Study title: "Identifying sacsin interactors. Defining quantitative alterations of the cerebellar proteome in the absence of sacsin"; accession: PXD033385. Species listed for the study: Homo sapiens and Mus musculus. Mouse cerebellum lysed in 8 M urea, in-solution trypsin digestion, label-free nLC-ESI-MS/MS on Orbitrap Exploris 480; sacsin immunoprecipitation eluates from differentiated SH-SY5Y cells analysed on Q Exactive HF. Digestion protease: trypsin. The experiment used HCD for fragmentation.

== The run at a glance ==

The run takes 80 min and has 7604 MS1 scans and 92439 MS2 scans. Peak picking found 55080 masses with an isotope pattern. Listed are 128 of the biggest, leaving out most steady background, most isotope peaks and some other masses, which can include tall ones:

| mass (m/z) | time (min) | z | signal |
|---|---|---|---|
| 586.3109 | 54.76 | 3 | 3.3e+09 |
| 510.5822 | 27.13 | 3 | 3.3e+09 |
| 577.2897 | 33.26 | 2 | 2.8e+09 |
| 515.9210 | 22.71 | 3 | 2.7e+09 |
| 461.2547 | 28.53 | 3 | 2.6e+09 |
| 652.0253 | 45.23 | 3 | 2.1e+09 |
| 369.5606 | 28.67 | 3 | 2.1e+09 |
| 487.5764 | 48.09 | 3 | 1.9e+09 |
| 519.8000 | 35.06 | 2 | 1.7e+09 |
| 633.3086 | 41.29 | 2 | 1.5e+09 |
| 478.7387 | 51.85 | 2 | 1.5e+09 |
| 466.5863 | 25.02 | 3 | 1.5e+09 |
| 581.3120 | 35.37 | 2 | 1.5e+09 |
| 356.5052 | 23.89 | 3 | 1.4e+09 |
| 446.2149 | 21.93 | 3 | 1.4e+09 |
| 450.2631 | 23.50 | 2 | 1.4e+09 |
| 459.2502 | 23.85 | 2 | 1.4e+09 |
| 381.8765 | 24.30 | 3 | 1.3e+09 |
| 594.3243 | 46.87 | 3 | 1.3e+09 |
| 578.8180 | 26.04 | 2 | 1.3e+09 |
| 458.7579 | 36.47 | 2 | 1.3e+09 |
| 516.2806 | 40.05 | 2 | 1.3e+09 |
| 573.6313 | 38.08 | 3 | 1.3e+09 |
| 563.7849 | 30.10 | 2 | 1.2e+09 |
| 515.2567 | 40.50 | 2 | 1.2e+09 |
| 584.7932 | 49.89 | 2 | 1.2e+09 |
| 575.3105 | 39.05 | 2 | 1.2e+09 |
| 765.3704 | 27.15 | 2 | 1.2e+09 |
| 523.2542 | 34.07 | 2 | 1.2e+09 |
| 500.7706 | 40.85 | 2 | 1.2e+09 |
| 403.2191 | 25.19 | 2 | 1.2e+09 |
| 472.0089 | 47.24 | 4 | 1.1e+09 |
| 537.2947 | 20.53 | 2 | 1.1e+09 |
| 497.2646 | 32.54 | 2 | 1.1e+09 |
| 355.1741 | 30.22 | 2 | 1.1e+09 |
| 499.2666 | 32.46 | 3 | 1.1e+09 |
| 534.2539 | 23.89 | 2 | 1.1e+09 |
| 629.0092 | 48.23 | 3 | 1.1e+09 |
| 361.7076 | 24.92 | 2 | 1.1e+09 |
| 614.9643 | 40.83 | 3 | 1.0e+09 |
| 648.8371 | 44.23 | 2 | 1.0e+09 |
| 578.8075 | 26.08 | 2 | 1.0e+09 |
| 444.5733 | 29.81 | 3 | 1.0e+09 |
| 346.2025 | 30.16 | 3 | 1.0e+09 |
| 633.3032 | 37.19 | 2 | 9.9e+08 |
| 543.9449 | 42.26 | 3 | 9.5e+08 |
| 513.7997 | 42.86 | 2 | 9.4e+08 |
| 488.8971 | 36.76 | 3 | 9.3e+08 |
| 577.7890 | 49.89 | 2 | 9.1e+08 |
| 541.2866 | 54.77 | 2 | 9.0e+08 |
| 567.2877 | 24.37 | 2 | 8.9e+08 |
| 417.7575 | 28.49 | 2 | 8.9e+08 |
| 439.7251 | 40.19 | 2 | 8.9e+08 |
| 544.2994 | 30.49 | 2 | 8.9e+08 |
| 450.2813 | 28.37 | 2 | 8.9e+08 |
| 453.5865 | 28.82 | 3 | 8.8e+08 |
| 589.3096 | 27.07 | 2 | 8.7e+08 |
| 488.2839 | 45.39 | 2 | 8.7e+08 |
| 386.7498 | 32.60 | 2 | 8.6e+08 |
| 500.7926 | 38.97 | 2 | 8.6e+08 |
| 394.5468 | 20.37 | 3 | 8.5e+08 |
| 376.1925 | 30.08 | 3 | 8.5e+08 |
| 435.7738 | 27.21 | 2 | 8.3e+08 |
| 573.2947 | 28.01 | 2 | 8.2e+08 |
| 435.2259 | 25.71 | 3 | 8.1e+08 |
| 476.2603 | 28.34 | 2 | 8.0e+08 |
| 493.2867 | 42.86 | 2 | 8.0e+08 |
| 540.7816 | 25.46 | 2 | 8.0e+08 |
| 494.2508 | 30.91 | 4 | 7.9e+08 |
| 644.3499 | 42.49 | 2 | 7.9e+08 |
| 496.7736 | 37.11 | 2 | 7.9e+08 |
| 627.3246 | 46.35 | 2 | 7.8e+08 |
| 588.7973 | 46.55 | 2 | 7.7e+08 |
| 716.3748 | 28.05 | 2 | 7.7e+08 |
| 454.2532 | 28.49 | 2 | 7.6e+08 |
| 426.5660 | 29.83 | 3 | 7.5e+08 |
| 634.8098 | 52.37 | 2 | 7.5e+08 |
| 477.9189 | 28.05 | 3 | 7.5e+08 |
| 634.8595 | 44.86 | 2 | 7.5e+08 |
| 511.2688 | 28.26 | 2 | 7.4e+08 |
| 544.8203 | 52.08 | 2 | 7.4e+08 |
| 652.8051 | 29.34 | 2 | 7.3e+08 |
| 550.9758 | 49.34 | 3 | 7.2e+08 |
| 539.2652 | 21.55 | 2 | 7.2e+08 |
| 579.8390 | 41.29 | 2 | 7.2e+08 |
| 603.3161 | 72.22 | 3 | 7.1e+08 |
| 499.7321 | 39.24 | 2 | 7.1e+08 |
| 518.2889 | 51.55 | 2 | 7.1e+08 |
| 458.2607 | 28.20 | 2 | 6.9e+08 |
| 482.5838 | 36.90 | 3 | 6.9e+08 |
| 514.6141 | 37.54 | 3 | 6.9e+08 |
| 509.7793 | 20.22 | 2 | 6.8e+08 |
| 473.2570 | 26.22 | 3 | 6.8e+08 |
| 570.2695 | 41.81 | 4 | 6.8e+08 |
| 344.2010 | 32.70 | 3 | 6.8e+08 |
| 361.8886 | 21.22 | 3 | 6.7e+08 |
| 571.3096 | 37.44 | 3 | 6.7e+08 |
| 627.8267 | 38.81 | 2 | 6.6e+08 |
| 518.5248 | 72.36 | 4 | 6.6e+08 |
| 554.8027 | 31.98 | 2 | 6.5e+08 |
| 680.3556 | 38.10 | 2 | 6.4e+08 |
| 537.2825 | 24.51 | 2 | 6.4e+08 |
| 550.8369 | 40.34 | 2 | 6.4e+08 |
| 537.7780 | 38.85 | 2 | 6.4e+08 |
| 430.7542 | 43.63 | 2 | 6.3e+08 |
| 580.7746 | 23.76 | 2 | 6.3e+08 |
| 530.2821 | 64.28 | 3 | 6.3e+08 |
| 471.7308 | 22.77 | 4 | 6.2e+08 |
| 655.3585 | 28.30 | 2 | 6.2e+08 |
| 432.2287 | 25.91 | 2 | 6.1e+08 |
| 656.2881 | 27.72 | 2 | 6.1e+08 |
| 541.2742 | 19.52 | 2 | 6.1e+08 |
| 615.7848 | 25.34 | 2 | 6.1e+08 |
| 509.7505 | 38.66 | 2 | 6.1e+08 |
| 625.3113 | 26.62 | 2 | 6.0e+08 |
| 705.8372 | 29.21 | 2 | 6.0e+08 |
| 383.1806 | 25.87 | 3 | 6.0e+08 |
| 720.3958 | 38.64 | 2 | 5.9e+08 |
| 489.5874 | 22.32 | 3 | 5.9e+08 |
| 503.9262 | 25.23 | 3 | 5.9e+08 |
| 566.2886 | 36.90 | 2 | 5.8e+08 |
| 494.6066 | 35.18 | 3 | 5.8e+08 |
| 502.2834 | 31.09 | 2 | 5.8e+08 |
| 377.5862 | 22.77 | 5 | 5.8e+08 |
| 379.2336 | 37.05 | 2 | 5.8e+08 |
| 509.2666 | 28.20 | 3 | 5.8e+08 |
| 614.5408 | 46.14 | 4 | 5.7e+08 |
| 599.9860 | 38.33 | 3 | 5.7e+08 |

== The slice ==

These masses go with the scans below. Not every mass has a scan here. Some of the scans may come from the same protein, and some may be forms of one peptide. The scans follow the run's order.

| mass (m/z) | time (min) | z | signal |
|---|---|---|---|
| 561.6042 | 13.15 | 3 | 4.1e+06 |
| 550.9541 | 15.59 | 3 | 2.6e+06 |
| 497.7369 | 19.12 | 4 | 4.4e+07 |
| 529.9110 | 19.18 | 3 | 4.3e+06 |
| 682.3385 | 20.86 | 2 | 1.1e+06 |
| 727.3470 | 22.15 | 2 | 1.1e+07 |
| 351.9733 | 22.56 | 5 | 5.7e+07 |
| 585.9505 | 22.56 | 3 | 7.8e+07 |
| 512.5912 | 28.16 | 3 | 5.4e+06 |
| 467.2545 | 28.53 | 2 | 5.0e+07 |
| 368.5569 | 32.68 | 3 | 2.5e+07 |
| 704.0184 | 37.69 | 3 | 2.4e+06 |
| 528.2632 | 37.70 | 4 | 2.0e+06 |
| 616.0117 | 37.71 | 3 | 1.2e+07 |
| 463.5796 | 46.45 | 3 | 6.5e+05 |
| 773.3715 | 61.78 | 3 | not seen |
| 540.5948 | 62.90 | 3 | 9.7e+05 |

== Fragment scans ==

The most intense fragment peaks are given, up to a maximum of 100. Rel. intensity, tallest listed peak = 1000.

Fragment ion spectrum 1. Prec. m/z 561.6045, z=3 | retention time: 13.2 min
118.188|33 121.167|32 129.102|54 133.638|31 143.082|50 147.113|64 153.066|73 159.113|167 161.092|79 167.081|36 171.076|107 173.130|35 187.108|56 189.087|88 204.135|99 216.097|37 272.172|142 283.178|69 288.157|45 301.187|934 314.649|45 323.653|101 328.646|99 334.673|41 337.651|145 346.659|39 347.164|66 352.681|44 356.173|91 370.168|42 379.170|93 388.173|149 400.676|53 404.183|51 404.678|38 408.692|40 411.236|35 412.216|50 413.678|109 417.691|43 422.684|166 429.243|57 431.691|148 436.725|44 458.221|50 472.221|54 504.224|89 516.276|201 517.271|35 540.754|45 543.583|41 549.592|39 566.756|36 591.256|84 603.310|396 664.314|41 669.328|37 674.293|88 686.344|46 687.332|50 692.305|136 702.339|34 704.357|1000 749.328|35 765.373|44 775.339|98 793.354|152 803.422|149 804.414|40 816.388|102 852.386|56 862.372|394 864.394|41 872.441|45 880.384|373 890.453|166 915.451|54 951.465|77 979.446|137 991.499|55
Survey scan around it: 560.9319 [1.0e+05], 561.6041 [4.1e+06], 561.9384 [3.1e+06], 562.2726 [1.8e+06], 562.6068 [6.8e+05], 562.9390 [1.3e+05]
Peptide call: ERAM[+15.9949]STTSVTSSQPGK
Confidence: 99%
Runners-up: -
Peak identities:
- 129.102: y1-H2O
- 147.113: y1
- 161.092: internal-ST-CO
- 171.076: internal-ST-H2O
- 187.108: y2-NH3
- 189.087: internal-ST
- 204.135: y2
- 216.097: internal-SQ
- 283.178: y3-H2O
- 288.157: internal-TSV
- 301.187: y3
- 337.651: b6-H2O(2+)
- 346.659: b6(2+)
- 352.681: y7(2+)
- 388.173: b7-H2O(2+)
- 411.236: y4-H2O
- 412.216: y4-NH3
- 429.243: y4
- 431.691: b8-H2O(2+)
- 436.725: y9-H2O(2+)
- 504.224: b4
- 516.276: y5
- 540.754: b10(2+)
- 591.256: b5
- 603.310: y6
- 674.293: b6-H2O
- 686.344: y7-H2O
- 687.332: y7-NH3
- 692.305: b6
- 704.357: y7
- 775.339: b7-H2O
- 793.354: b7
- 803.422: y8
- 816.388: b8-CH4SO
- 852.386: a8
- 862.372: b8-H2O
- 872.441: y9-H2O
- 880.384: b8
- 890.453: y9
- 915.451: b9-CH4SO
- 979.446: b9
- 991.499: y10

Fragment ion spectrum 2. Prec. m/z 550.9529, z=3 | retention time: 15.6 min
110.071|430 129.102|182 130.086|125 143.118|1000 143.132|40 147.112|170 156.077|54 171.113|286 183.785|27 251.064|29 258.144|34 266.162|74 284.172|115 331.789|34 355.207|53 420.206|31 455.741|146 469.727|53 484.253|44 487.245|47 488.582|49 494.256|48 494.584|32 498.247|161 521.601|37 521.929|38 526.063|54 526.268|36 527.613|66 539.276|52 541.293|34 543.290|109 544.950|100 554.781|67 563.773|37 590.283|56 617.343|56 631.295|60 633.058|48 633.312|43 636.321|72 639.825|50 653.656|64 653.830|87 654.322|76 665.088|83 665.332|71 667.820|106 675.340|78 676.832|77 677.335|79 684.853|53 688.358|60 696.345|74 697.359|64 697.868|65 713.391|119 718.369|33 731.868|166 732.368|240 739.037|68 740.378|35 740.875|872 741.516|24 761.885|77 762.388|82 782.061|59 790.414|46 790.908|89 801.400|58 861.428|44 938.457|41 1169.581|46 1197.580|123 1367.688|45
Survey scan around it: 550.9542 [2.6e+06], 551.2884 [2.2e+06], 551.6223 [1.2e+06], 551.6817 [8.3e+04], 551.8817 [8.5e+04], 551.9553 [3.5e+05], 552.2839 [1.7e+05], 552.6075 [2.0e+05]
Peptide call: AVSC[+57.0215]LRNHGISTAHK
Confidence: 99%
Runners-up: -
Peak identities:
- 110.071: imm. H
- 129.102: y1-H2O
- 130.086: y1-NH3
- 143.118: a2
- 147.112: y1
- 171.113: b2
- 258.144: b3
- 266.162: y2-H2O
- 284.172: y2
- 355.207: y3
- 469.727: b8(2+)
- 494.256: y13(3+)
- 498.247: b9(2+)
- 526.268: y5-NH3
- 543.290: y5
- 544.950: prec-H2O(3+)
- 554.781: b10(2+)
- 617.343: y11(2+)
- 639.825: b12-H2O(2+)
- 675.340: b13-H2O(2+)
- 688.358: y12-H2O(2+)
- 697.359: y12(2+)
- 697.868: y12(2+)+i
- 713.391: y7
- 731.868: y13-H2O(2+)
- 732.368: y13-NH3(2+)
- 740.875: y13(2+)
- 790.414: y14(2+)
- 801.400: b7
- 938.457: b8
- 1367.688: b13

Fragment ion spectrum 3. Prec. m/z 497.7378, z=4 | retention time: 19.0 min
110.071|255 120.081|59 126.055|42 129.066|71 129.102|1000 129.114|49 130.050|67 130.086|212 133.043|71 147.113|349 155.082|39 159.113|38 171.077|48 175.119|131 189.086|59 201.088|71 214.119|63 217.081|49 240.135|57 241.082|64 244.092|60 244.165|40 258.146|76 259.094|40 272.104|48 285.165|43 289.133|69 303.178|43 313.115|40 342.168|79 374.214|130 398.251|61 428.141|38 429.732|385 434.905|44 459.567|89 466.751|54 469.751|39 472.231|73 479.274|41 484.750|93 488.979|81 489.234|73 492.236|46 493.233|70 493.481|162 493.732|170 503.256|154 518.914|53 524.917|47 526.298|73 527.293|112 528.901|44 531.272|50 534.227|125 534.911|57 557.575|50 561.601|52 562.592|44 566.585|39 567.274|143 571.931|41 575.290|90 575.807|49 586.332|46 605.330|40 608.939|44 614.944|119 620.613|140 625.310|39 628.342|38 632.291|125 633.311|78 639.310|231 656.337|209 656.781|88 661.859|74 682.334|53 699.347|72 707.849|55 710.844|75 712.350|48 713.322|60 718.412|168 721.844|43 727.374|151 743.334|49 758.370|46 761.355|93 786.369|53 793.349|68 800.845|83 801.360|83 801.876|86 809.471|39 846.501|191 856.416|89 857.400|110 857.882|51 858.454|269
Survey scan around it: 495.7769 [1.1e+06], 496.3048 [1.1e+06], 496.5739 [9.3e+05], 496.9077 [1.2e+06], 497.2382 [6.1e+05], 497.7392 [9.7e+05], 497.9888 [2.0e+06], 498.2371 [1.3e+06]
Peptide call: KC[+57.0215]PSTHSEELRDC[+57.0215]IQK
Confidence: 99%
Runners-up: -
Peak identities:
- 110.071: imm. H
- 129.102: y1-H2O
- 129.114: imm. R
- 130.086: y1-NH3
- 133.043: imm. C(cam)
- 147.113: y1
- 258.146: y2-NH3
- 272.104: b2-NH3
- 289.133: b2
- 466.751: y7(2+)
- 472.231: y11(3+)
- 493.233: prec-H2O(4+)
- 493.481: prec-NH3(4+)
- 493.732: prec-NH3(4+)+i
- 531.272: y8(2+)
- 534.227: b13(3+)
- 567.274: y14(3+)
- 571.931: b14(3+)
- 620.613: y15(3+)
- 639.310: y10(2+)
- 707.849: y11(2+)
- 758.370: y12(2+)
- 800.845: b13(2+)
- 801.876: y13(2+)
- 857.400: b14(2+)

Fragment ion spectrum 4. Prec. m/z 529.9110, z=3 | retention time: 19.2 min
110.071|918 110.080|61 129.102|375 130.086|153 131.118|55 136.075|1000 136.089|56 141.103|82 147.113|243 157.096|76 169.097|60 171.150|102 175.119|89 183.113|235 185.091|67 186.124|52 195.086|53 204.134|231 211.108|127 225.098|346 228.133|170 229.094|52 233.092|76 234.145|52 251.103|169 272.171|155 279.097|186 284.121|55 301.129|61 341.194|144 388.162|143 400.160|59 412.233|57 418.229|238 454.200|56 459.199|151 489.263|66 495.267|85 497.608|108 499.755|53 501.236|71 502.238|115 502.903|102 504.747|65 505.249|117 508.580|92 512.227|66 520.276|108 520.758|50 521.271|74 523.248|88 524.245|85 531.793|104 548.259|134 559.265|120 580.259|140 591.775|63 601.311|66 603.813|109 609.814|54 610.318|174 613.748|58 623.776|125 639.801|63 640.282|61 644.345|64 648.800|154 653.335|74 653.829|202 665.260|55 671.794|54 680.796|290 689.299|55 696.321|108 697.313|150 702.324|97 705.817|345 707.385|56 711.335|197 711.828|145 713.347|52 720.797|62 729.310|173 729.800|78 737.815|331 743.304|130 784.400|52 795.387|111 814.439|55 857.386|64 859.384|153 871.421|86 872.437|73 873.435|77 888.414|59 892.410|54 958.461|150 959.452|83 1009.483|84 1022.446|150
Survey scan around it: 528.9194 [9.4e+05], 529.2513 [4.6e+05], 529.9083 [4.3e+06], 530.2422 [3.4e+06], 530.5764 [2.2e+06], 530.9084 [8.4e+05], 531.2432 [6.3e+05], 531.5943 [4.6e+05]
Peptide call: LNNSHYYHM[+15.9949]AHGK
Confidence: 98%
Runners-up: -
Peak identities:
- 110.071: imm. H
- 129.102: y1-H2O
- 130.086: y1-NH3
- 136.075: imm. Y
- 147.113: y1
- 186.124: y2-H2O
- 204.134: y2
- 211.108: b2-NH3
- 228.133: b2
- 341.194: y3
- 388.162: internal-SHY
- 412.233: y4
- 454.200: y11(3+)
- 495.267: y5-CH4SO
- 548.259: b5-H2O
- 559.265: y5
- 580.259: y9(2+)
- 591.775: y10-CH4SO(2+)
- 623.776: y10(2+)
- 648.800: y11-CH4SO(2+)
- 671.794: y11-H2O(2+)
- 680.796: y11(2+)
- 696.321: y6
- 705.817: y12-CH4SO(2+)
- 729.310: y12-NH3(2+)
- 737.815: y12(2+)
- 795.387: y7-CH4SO
- 859.384: y7
- 892.410: b7
- 1022.446: y8

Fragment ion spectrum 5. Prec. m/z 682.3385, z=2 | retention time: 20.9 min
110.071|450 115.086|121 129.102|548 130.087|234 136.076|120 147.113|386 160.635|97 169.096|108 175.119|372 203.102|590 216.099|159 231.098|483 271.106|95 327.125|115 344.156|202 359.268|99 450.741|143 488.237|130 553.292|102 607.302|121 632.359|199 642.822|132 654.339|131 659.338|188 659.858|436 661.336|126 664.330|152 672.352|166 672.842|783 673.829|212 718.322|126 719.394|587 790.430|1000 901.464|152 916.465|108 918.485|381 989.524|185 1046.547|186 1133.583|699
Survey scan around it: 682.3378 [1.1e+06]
Peptide call: TESGAQASGSELVK
Confidence: 99%
Runners-up: -
Peak identities:
- 129.102: y1-H2O
- 130.087: y1-NH3
- 147.113: y1
- 203.102: a2
- 216.099: internal-SGA
- 231.098: b2
- 344.156: internal-SGAQ
- 359.268: y3
- 450.741: y9-H2O(2+)
- 632.359: y6
- 673.829: prec-NH3(2+)
- 719.394: y7
- 790.430: y8
- 901.464: y9-NH3
- 918.485: y9
- 989.524: y10
- 1046.547: y11
- 1133.583: y12

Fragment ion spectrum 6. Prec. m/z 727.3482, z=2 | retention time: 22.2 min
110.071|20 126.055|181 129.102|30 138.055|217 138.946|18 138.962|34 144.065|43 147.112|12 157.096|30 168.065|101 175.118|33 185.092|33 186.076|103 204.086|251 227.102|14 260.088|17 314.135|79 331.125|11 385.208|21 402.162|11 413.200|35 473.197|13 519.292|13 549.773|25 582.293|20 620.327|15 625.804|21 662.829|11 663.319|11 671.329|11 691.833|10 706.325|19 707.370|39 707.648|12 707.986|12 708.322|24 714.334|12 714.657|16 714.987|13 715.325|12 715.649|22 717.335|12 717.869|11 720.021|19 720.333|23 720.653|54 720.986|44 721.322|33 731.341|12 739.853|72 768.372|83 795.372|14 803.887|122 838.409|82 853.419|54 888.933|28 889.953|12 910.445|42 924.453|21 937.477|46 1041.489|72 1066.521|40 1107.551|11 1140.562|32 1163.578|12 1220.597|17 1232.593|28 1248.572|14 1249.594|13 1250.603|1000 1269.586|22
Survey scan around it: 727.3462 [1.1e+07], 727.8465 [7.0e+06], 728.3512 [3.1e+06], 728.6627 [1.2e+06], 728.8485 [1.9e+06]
Peptide call: SPEVMSTVSGTR with O-linked sugar of composition HexNAc1 (+203.079 Da); the site is not settled
Confidence: 90%
Runners-up: -
Peak identities:
- 138.055: ox HexNAc fragment
- 144.065: ox HexNAc fragment
- 157.096: a2
- 168.065: ox HexNAc-2H2O
- 175.118: y1
- 185.092: b2
- 186.076: ox HexNAc-H2O
- 204.086: ox HexNAc
- 227.102: internal-PE
- 314.135: b3
- 385.208: a4
- 413.200: b4
- 519.292: y5
- 582.293: y11(2+)
- 620.327: y6
- 625.804: Y0(2+)
- 707.370: y7
- 838.409: y8
- 937.477: y9
- 1066.521: y10
- 1163.578: y11
- 1250.603: Y0

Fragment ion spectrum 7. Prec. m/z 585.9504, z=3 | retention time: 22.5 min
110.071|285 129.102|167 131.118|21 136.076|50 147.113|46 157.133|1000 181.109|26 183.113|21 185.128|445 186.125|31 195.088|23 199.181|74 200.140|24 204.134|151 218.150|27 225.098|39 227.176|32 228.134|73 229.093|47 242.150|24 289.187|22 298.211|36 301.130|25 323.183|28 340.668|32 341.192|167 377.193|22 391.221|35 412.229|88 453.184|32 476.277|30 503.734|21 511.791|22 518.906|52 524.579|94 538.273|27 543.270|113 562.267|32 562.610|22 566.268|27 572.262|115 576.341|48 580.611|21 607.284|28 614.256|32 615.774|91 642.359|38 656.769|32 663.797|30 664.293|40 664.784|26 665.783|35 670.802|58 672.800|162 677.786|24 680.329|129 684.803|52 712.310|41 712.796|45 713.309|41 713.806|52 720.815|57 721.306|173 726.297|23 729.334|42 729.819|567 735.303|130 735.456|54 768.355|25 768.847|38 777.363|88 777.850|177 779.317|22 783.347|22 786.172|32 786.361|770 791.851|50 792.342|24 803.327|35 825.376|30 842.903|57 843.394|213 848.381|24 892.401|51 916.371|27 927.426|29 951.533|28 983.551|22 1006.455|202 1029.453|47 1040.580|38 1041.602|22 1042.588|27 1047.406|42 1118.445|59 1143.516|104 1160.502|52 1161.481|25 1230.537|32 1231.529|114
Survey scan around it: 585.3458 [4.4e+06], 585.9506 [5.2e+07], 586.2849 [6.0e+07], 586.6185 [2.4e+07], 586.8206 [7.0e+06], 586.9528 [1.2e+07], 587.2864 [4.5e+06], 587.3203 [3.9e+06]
Compared with scan 4, this peptide measures about 168.12 Da heavier. Recurring here: scan 4's y1, y2, y3 and y4.
Peptide call: ALLNNSHYYHMAHGK
Confidence: 99%
Runners-up: -
Peak identities:
- 110.071: imm. H
- 129.102: y1-H2O
- 136.076: imm. Y
- 147.113: y1
- 157.133: a2
- 185.128: b2
- 186.125: y2-H2O
- 195.088: internal-HG
- 199.181: internal-LL-CO
- 200.140: internal-LN-CO
- 204.134: y2
- 225.098: internal-SH
- 227.176: internal-LL
- 228.134: internal-LN
- 229.093: internal-NN
- 298.211: b3
- 301.130: internal-HY
- 323.183: y3-H2O
- 340.668: y6(2+)
- 341.192: y3
- 412.229: y4
- 453.184: internal-NNSH
- 503.734: y8(2+)
- 524.579: y13(3+)
- 543.270: y5
- 562.267: y14(3+)
- 572.262: y9(2+)
- 607.284: b10(2+)
- 615.774: y10(2+)
- 663.797: b11-H2O(2+)
- 664.293: b11-NH3(2+)
- 680.329: y6
- 720.815: y12-H2O(2+)
- 721.306: y12-NH3(2+)
- 729.819: y12(2+)
- 768.355: b13-NH3(2+)
- 777.363: y13-H2O(2+)
- 777.850: y13-NH3(2+)
- 786.361: y13(2+)
- 842.903: y14(2+)
- 843.394: y7
- 1006.455: y8
- 1143.516: y9
- 1230.537: y10

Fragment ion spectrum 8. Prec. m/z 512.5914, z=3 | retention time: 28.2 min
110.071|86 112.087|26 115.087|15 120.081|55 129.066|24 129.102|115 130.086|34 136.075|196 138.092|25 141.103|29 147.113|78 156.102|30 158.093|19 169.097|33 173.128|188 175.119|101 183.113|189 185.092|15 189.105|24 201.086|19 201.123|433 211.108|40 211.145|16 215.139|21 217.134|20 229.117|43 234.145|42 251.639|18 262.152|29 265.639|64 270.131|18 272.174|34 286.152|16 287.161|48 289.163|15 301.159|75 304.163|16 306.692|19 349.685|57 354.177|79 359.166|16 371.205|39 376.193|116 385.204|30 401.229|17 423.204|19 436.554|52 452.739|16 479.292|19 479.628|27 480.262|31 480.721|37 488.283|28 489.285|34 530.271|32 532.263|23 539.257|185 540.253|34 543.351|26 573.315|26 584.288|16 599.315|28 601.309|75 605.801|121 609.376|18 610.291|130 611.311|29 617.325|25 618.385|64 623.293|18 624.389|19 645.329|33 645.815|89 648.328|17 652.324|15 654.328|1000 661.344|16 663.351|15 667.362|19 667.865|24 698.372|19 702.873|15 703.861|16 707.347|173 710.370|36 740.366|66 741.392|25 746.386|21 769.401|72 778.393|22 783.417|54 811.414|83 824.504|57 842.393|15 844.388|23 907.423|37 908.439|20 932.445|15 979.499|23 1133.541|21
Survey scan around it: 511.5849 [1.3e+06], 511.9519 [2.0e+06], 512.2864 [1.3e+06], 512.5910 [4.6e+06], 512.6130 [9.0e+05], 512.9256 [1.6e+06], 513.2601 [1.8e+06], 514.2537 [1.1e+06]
Peptide call: EVPFREAPAYSNR
Confidence: 99%
Runners-up: -
Peak identities:
- 112.087: imm. R-NH3
- 120.081: imm. F
- 136.075: imm. Y
- 141.103: internal-AP-CO
- 158.093: y1-NH3
- 169.097: internal-AP
- 175.119: y1
- 201.086: internal-EA
- 201.123: a2
- 211.108: b2-H2O
- 229.117: b2
- 270.131: y4(2+)
- 286.152: internal-RE
- 289.163: y2
- 354.177: y6(2+)
- 359.166: y3-NH3
- 376.193: y3
- 401.229: internal-PFR
- 436.554: y11(3+)
- 530.271: internal-PFRE
- 532.263: y9(2+)
- 539.257: y4
- 601.309: internal-PFREA
- 605.801: y10(2+)
- 610.291: y5
- 645.815: y11-NH3(2+)
- 654.328: y11(2+)
- 703.861: y12(2+)
- 707.347: y6
- 740.366: b6-H2O
- 811.414: b7-H2O
- 907.423: y8
- 979.499: b9-H2O

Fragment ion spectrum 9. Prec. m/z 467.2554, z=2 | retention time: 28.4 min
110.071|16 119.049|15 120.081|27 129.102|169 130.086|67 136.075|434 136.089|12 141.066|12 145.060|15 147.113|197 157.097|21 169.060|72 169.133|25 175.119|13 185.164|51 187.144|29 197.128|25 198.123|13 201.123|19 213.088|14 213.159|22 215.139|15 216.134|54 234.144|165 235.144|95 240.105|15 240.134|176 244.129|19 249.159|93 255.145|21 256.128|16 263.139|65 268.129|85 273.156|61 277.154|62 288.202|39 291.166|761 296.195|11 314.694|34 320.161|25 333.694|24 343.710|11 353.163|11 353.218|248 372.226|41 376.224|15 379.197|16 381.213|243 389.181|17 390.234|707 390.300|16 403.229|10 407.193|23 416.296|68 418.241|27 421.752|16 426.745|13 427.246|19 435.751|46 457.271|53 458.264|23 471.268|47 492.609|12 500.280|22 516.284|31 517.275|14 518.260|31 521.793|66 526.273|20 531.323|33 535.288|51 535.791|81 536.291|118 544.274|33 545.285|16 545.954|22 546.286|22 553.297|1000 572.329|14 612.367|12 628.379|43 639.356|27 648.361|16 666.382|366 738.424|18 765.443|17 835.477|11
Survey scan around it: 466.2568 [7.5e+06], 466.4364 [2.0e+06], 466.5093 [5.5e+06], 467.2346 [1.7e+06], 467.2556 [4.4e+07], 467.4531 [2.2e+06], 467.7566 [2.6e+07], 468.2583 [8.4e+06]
Peptide call: [-18.0106]-EGVLYVGSK
Confidence: 75%
Runners-up: another sequence or form, probability 25%
Peak identities:
- 129.102: y1-H2O
- 130.086: y1-NH3
- 136.075: imm. Y
- 141.066: a2
- 145.060: internal-GS
- 147.113: y1
- 157.097: internal-GV
- 169.060: b2
- 185.164: internal-VL-CO
- 213.159: internal-VL
- 216.134: y2-H2O
- 234.144: y2
- 235.144: internal-YV-CO
- 240.134: a3
- 244.129: internal-VGS
- 263.139: internal-YV
- 268.129: b3
- 273.156: y3-H2O
- 277.154: y5(2+)
- 291.166: y3
- 320.161: internal-YVG
- 333.694: y6(2+)
- 353.218: a4
- 372.226: y4-H2O
- 376.224: internal-VLY
- 381.213: b4
- 390.234: y4
- 403.229: y8-NH3(2+)
- 407.193: internal-YVGS
- 516.284: a5
- 535.288: y5-H2O
- 544.274: b5
- 553.297: y5
- 666.382: y6
- 765.443: y7

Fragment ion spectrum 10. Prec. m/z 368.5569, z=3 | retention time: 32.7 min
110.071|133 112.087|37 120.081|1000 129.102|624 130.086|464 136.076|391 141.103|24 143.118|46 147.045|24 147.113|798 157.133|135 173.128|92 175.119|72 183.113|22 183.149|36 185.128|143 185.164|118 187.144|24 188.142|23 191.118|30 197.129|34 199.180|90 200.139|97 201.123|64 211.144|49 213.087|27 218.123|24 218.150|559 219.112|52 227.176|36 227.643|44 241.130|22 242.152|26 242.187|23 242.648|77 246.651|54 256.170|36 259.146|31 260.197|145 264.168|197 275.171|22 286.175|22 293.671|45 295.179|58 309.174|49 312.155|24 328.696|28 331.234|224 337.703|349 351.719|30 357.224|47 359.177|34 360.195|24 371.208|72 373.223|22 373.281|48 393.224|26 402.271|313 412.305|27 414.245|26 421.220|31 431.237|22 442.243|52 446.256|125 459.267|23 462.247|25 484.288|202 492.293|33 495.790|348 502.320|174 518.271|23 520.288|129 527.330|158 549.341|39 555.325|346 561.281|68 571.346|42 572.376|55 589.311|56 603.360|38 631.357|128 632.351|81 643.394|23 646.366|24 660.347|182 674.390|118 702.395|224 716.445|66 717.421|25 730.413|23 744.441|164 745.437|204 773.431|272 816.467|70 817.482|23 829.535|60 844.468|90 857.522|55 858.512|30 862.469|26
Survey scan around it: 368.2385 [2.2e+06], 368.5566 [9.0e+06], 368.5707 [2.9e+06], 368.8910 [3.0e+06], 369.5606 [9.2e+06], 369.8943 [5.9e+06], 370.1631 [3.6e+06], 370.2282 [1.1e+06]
Peptide call: LVRDAFALAK
Confidence: 99%
Runners-up: -
Peak identities:
- 112.087: imm. R-NH3
- 120.081: imm. F
- 129.102: y1-H2O
- 130.086: y1-NH3
- 147.113: y1
- 157.133: internal-AL-CO
- 185.128: internal-AL
- 185.164: a2
- 191.118: internal-AF-CO
- 200.139: y2-H2O
- 201.123: y2-NH3
- 218.150: y2
- 219.112: internal-AF
- 242.648: b4(2+)
- 275.171: y5(2+)
- 331.234: y3
- 402.271: y4
- 442.243: internal-VRDA
- 446.256: y8(2+)
- 484.288: b4
- 495.790: y9(2+)
- 527.330: a5
- 549.341: y5
- 555.325: b5
- 702.395: b6
- 745.437: a7
- 773.431: b7

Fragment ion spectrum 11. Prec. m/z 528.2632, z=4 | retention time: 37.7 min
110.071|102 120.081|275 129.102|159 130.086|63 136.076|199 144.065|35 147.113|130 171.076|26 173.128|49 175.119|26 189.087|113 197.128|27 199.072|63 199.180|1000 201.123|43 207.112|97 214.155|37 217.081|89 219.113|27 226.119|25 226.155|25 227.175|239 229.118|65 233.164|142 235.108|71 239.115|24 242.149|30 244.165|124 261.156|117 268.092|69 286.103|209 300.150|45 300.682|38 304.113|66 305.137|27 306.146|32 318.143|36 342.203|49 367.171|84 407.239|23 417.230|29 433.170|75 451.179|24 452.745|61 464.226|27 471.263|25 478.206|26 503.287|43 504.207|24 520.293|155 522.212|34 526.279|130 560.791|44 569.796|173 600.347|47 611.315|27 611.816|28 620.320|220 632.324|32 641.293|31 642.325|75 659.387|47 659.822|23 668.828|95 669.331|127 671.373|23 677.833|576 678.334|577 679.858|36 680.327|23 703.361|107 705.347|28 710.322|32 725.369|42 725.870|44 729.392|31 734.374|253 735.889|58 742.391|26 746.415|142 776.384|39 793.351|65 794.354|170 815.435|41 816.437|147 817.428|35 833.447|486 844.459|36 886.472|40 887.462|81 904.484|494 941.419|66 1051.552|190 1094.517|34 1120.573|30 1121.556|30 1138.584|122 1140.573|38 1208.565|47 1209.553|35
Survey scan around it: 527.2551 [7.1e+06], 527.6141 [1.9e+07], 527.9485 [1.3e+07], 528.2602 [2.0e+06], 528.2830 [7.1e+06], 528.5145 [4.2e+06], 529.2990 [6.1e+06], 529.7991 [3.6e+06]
Peptide call: HTQPYTVYSNHLYVYPK
Confidence: 90%
Runners-up: -
Peak identities:
- 110.071: imm. H
- 129.102: y1-H2O
- 130.086: y1-NH3
- 136.076: imm. Y
- 147.113: y1
- 226.155: y2-H2O
- 239.115: b2
- 244.165: y2
- 305.137: b5-H2O(2+)
- 367.171: b3
- 464.226: b4
- 560.791: y9(2+)
- 642.325: y10(2+)
- 710.322: b6-H2O
- 742.391: y12(2+)
- 794.354: b13-NH3(2+)
- 1120.573: y9
Likely interfering peptide: LLDTSFASSERLNK (3+), giving b2 227.175, y2 261.156, b3 342.203, y5 659.387, y6 746.415, y7 833.447, y8 904.484, y9 1051.552, y10 1138.584

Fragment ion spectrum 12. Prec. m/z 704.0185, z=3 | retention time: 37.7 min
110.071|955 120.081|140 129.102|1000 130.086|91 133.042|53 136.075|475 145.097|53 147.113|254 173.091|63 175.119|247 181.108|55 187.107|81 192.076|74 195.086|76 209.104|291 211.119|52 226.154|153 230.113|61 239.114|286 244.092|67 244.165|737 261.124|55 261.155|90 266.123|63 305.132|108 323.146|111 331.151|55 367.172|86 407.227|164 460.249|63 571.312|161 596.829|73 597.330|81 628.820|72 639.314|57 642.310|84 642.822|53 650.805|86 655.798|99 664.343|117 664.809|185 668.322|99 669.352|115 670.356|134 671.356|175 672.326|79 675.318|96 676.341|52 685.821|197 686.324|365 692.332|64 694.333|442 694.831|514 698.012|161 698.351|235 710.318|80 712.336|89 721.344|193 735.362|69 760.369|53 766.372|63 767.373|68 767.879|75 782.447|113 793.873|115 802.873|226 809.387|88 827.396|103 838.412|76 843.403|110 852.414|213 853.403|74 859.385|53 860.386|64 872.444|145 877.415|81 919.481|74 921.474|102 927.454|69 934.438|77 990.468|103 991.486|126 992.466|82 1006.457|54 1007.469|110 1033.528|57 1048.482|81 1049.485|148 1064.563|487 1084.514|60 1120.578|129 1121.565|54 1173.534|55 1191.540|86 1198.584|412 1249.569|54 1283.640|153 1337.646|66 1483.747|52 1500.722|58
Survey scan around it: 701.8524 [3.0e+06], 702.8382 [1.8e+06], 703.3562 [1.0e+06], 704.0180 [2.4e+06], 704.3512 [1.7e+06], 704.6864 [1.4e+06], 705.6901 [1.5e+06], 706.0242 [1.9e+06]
Same neutral mass as scan 11, at another charge and at about the same time. The peaks in common include scan 11's b2, b3, y1, y2 and y9.
Peptide call: HTQPYTVYSNHLYVYPK
Confidence: 99%
Runners-up: -
Peak identities:
- 110.071: imm. H
- 129.102: y1-H2O
- 130.086: y1-NH3
- 136.075: imm. Y
- 147.113: y1
- 211.119: a2
- 226.154: y2-H2O
- 230.113: internal-TQ
- 239.114: b2
- 244.165: y2
- 261.124: internal-PY
- 367.172: b3
- 407.227: y3
- 460.249: y7(2+)
- 655.798: b11-H2O(2+)
- 664.809: b11(2+)
- 669.352: y5
- 698.012: prec-H2O(3+)
- 698.351: prec-NH3(3+)
- 710.318: b6-H2O
- 712.336: b12-H2O(2+)
- 721.344: b12(2+)
- 782.447: y6
- 793.873: b13-H2O(2+)
- 802.873: b13(2+)
- 809.387: b7-H2O
- 827.396: b7
- 843.403: b14-H2O(2+)
- 852.414: b14(2+)
- 872.444: y14(2+)
- 927.454: y15-H2O(2+)
- 990.468: b8
- 1033.528: y8
- 1120.578: y9
- 1173.534: b10-H2O
- 1191.540: b10
- 1283.640: y10
- 1483.747: y12

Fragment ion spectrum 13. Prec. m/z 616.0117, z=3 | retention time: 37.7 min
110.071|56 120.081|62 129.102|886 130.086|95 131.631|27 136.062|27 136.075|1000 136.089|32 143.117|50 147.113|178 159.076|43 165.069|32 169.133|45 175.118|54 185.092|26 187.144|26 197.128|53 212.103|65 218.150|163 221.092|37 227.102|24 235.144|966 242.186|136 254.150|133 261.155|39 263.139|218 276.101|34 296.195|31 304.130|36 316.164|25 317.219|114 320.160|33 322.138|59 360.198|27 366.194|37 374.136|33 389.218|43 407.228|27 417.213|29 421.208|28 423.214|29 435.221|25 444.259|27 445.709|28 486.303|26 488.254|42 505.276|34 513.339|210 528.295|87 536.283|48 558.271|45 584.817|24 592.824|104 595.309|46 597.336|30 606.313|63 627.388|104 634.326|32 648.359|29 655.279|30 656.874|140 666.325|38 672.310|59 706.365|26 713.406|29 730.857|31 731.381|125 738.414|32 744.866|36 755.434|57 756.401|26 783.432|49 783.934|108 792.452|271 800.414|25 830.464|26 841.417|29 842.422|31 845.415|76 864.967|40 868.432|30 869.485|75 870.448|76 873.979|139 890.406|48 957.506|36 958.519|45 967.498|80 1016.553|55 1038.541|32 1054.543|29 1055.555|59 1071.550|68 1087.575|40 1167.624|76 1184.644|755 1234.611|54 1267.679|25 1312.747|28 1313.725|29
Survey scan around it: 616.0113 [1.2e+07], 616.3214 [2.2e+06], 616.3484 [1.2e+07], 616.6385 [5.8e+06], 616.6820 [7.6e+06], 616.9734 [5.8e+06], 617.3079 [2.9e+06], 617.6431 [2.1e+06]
Peptide call: VYGTIKPAFNQNPVVAK
Confidence: 99%
Runners-up: -
Peak identities:
- 120.081: imm. F
- 129.102: y1-H2O
- 130.086: y1-NH3
- 136.075: imm. Y
- 147.113: y1
- 159.076: internal-GT
- 169.133: internal-PV-CO
- 197.128: internal-PV
- 212.103: internal-NP
- 218.150: y2
- 221.092: internal-YG
- 235.144: a2
- 242.186: internal-IK
- 263.139: b2
- 296.195: internal-PVV
- 304.130: internal-YGT-H2O
- 316.164: internal-PAF
- 317.219: y3
- 320.160: b3
- 322.138: internal-YGT
- 407.228: b8-NH3(2+)
- 421.208: b4
- 435.221: internal-YGTI
- 444.259: internal-KPAF
- 513.339: y5
- 592.824: y11(2+)
- 627.388: y6
- 648.359: y12-NH3(2+)
- 656.874: y12(2+)
- 672.310: internal-PAFNQN
- 713.406: y13(2+)
- 738.414: y7-NH3
- 755.434: y7
- 756.401: b14-H2O(2+)
- 783.934: y15-NH3(2+)
- 792.452: y15(2+)
- 864.967: y16-H2O(2+)
- 869.485: y8
- 873.979: y16(2+)
- 1016.553: y9
- 1167.624: y11-NH3
- 1184.644: y11
- 1312.747: y12

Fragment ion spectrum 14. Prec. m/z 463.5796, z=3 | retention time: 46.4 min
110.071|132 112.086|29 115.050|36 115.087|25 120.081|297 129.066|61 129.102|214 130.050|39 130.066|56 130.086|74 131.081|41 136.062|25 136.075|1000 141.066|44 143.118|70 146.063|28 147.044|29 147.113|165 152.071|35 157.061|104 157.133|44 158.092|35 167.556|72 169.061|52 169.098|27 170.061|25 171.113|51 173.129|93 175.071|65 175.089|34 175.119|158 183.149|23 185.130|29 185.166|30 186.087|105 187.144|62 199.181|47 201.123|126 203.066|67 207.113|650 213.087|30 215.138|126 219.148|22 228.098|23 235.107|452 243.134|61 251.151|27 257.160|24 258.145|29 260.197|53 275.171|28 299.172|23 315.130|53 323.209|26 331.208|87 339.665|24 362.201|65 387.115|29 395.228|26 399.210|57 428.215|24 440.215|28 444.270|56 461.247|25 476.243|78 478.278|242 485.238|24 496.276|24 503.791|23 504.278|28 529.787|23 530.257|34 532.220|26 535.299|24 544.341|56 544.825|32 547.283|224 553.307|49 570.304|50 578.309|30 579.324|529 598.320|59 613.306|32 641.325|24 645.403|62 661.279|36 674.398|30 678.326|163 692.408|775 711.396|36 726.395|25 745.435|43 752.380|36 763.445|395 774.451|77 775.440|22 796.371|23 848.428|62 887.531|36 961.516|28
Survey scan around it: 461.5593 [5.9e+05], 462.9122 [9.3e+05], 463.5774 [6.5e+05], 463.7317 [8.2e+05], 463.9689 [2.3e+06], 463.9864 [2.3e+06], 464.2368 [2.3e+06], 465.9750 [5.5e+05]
Peptide call: GQELIGLMANSQK
Confidence: 90%
Runners-up: -
Peak identities:
- 129.102: y1-H2O
- 130.086: y1-NH3
- 147.113: y1
- 158.092: a2
- 169.061: b2-NH3
- 186.087: b2
- 257.160: y2-H2O
- 258.145: y2-NH3
- 275.171: y2
- 315.130: b3
- 339.665: y6(2+)
- 362.201: y3
- 428.215: b4
- 476.243: y4
- 530.257: y5-NH3
- 547.283: y5
- 598.320: b6
- 678.326: y6
- 711.396: b7
- 848.428: y8
- 961.516: y9

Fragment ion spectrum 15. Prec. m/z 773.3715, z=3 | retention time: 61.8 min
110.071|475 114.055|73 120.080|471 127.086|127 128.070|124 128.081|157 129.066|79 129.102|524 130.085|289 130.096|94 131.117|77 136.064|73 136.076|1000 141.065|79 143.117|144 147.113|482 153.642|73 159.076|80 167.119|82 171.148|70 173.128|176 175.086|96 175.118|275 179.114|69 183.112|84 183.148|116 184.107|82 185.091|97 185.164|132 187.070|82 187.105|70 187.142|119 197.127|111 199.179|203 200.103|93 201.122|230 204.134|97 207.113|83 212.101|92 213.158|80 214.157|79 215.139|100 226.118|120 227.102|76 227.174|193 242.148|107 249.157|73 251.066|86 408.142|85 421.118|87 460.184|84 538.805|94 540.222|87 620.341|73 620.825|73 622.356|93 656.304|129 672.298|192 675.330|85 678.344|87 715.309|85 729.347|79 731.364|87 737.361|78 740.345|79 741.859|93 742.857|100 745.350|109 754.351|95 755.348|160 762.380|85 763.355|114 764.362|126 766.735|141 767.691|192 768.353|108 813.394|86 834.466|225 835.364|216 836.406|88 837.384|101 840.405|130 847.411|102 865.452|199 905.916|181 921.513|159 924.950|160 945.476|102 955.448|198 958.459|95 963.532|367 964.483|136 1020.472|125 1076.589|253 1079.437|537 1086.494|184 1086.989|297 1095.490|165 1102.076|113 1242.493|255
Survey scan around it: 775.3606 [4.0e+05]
Peptide call: NRDQGTYEDYLEGLRVFDK
Confidence: 90%
Runners-up: -
Peak identities:
- 120.080: imm. F
- 129.102: y1-H2O
- 130.085: y1-NH3
- 136.076: imm. Y
- 147.113: y1
- 538.805: y9(2+)
- 540.222: b9(2+)
- 620.341: y10(2+)
- 672.298: b6
- 767.691: prec-NH3(3+)
- 834.466: y7
- 835.364: b7
- 905.916: b15(2+)
- 955.448: b16(2+)
- 958.459: y16-NH3(2+)
- 963.532: y8
- 1020.472: b17-NH3(2+)
- 1076.589: y9
- 1079.437: b9
- 1086.494: b18(2+)
- 1086.989: b18(2+)+i
- 1242.493: b10

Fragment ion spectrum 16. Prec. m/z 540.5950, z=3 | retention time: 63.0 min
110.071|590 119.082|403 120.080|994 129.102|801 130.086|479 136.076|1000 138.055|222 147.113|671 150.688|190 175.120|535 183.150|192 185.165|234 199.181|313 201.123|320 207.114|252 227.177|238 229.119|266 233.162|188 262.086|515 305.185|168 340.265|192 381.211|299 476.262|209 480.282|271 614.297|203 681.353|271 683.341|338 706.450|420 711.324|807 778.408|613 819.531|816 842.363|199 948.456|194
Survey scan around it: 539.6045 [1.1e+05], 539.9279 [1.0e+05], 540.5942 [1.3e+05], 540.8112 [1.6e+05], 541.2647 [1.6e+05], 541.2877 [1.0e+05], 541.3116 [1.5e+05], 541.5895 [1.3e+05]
Peptide call: RFMFEMPFTQTGK
Confidence: 90%
Runners-up: -
Peak identities:
- 120.080: imm. F
- 129.102: y1-H2O
- 130.086: y1-NH3
- 147.113: y1
- 305.185: y3
- 681.353: y6
- 711.324: b5
- 778.408: y7
- 842.363: b6

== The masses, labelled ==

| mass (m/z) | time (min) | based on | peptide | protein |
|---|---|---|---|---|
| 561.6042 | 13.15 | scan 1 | ERAM[+15.9949]STTSVTSSQPGK | Dbnl |
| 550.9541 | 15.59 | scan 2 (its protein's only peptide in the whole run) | AVSC[+57.0215]LRNHGISTAHK | Acp1 (rests on one peptide) |
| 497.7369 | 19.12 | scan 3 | KC[+57.0215]PSTHSEELRDC[+57.0215]IQK | Gclm |
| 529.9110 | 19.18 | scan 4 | LNNSHYYHM[+15.9949]AHGK | Dld |
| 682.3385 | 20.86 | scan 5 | TESGAQASGSELVK | Dock9 |
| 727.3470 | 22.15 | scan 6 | SPEVMSTVSGTR with O-linked sugar of composition HexNAc1 (+203.079 Da); the site is not settled | Shank2 |
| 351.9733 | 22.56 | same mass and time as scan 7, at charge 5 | ALLNNSHYYHMAHGK | Dld |
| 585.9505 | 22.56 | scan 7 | ALLNNSHYYHMAHGK | Dld |
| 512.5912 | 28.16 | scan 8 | EVPFREAPAYSNR | Shank2 |
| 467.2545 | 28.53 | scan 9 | [-18.0106]-EGVLYVGSK (uncertain) | Snca (or a close relative), if the peptide is right |
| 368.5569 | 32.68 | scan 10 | LVRDAFALAK | Psmc3 |
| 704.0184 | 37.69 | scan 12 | HTQPYTVYSNHLYVYPK | Dock9 |
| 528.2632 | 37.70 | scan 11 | HTQPYTVYSNHLYVYPK | Dock9 |
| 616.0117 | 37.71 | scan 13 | VYGTIKPAFNQNPVVAK | Shank2 |
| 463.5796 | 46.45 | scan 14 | GQELIGLMANSQK | Snap47 |
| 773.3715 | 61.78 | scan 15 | NRDQGTYEDYLEGLRVFDK | Myl6b |
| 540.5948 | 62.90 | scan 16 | RFMFEMPFTQTGK | Dock9 |

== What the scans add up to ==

- Scans 4 and 7: 2 peptides of Dihydrolipoyl dehydrogenase, mitochondrial (Dld, O08749). These scans cover residues 90-104 of its 509 residues.
- Scans 5, 11, 12 and 16: 3 peptides of Dedicator of cytokinesis protein 9 (Dock9, Q8BIK4). These scans cover residues 641-657, 847-860 and 1881-1893 of its 2055 residues.
- Scans 6, 8 and 13: 3 peptides of SH3 and multiple ankyrin repeat domains protein 2 (Shank2, Q80Z38). These scans cover residues 12-24, 541-557 and 1286-1297 of its 1476 residues.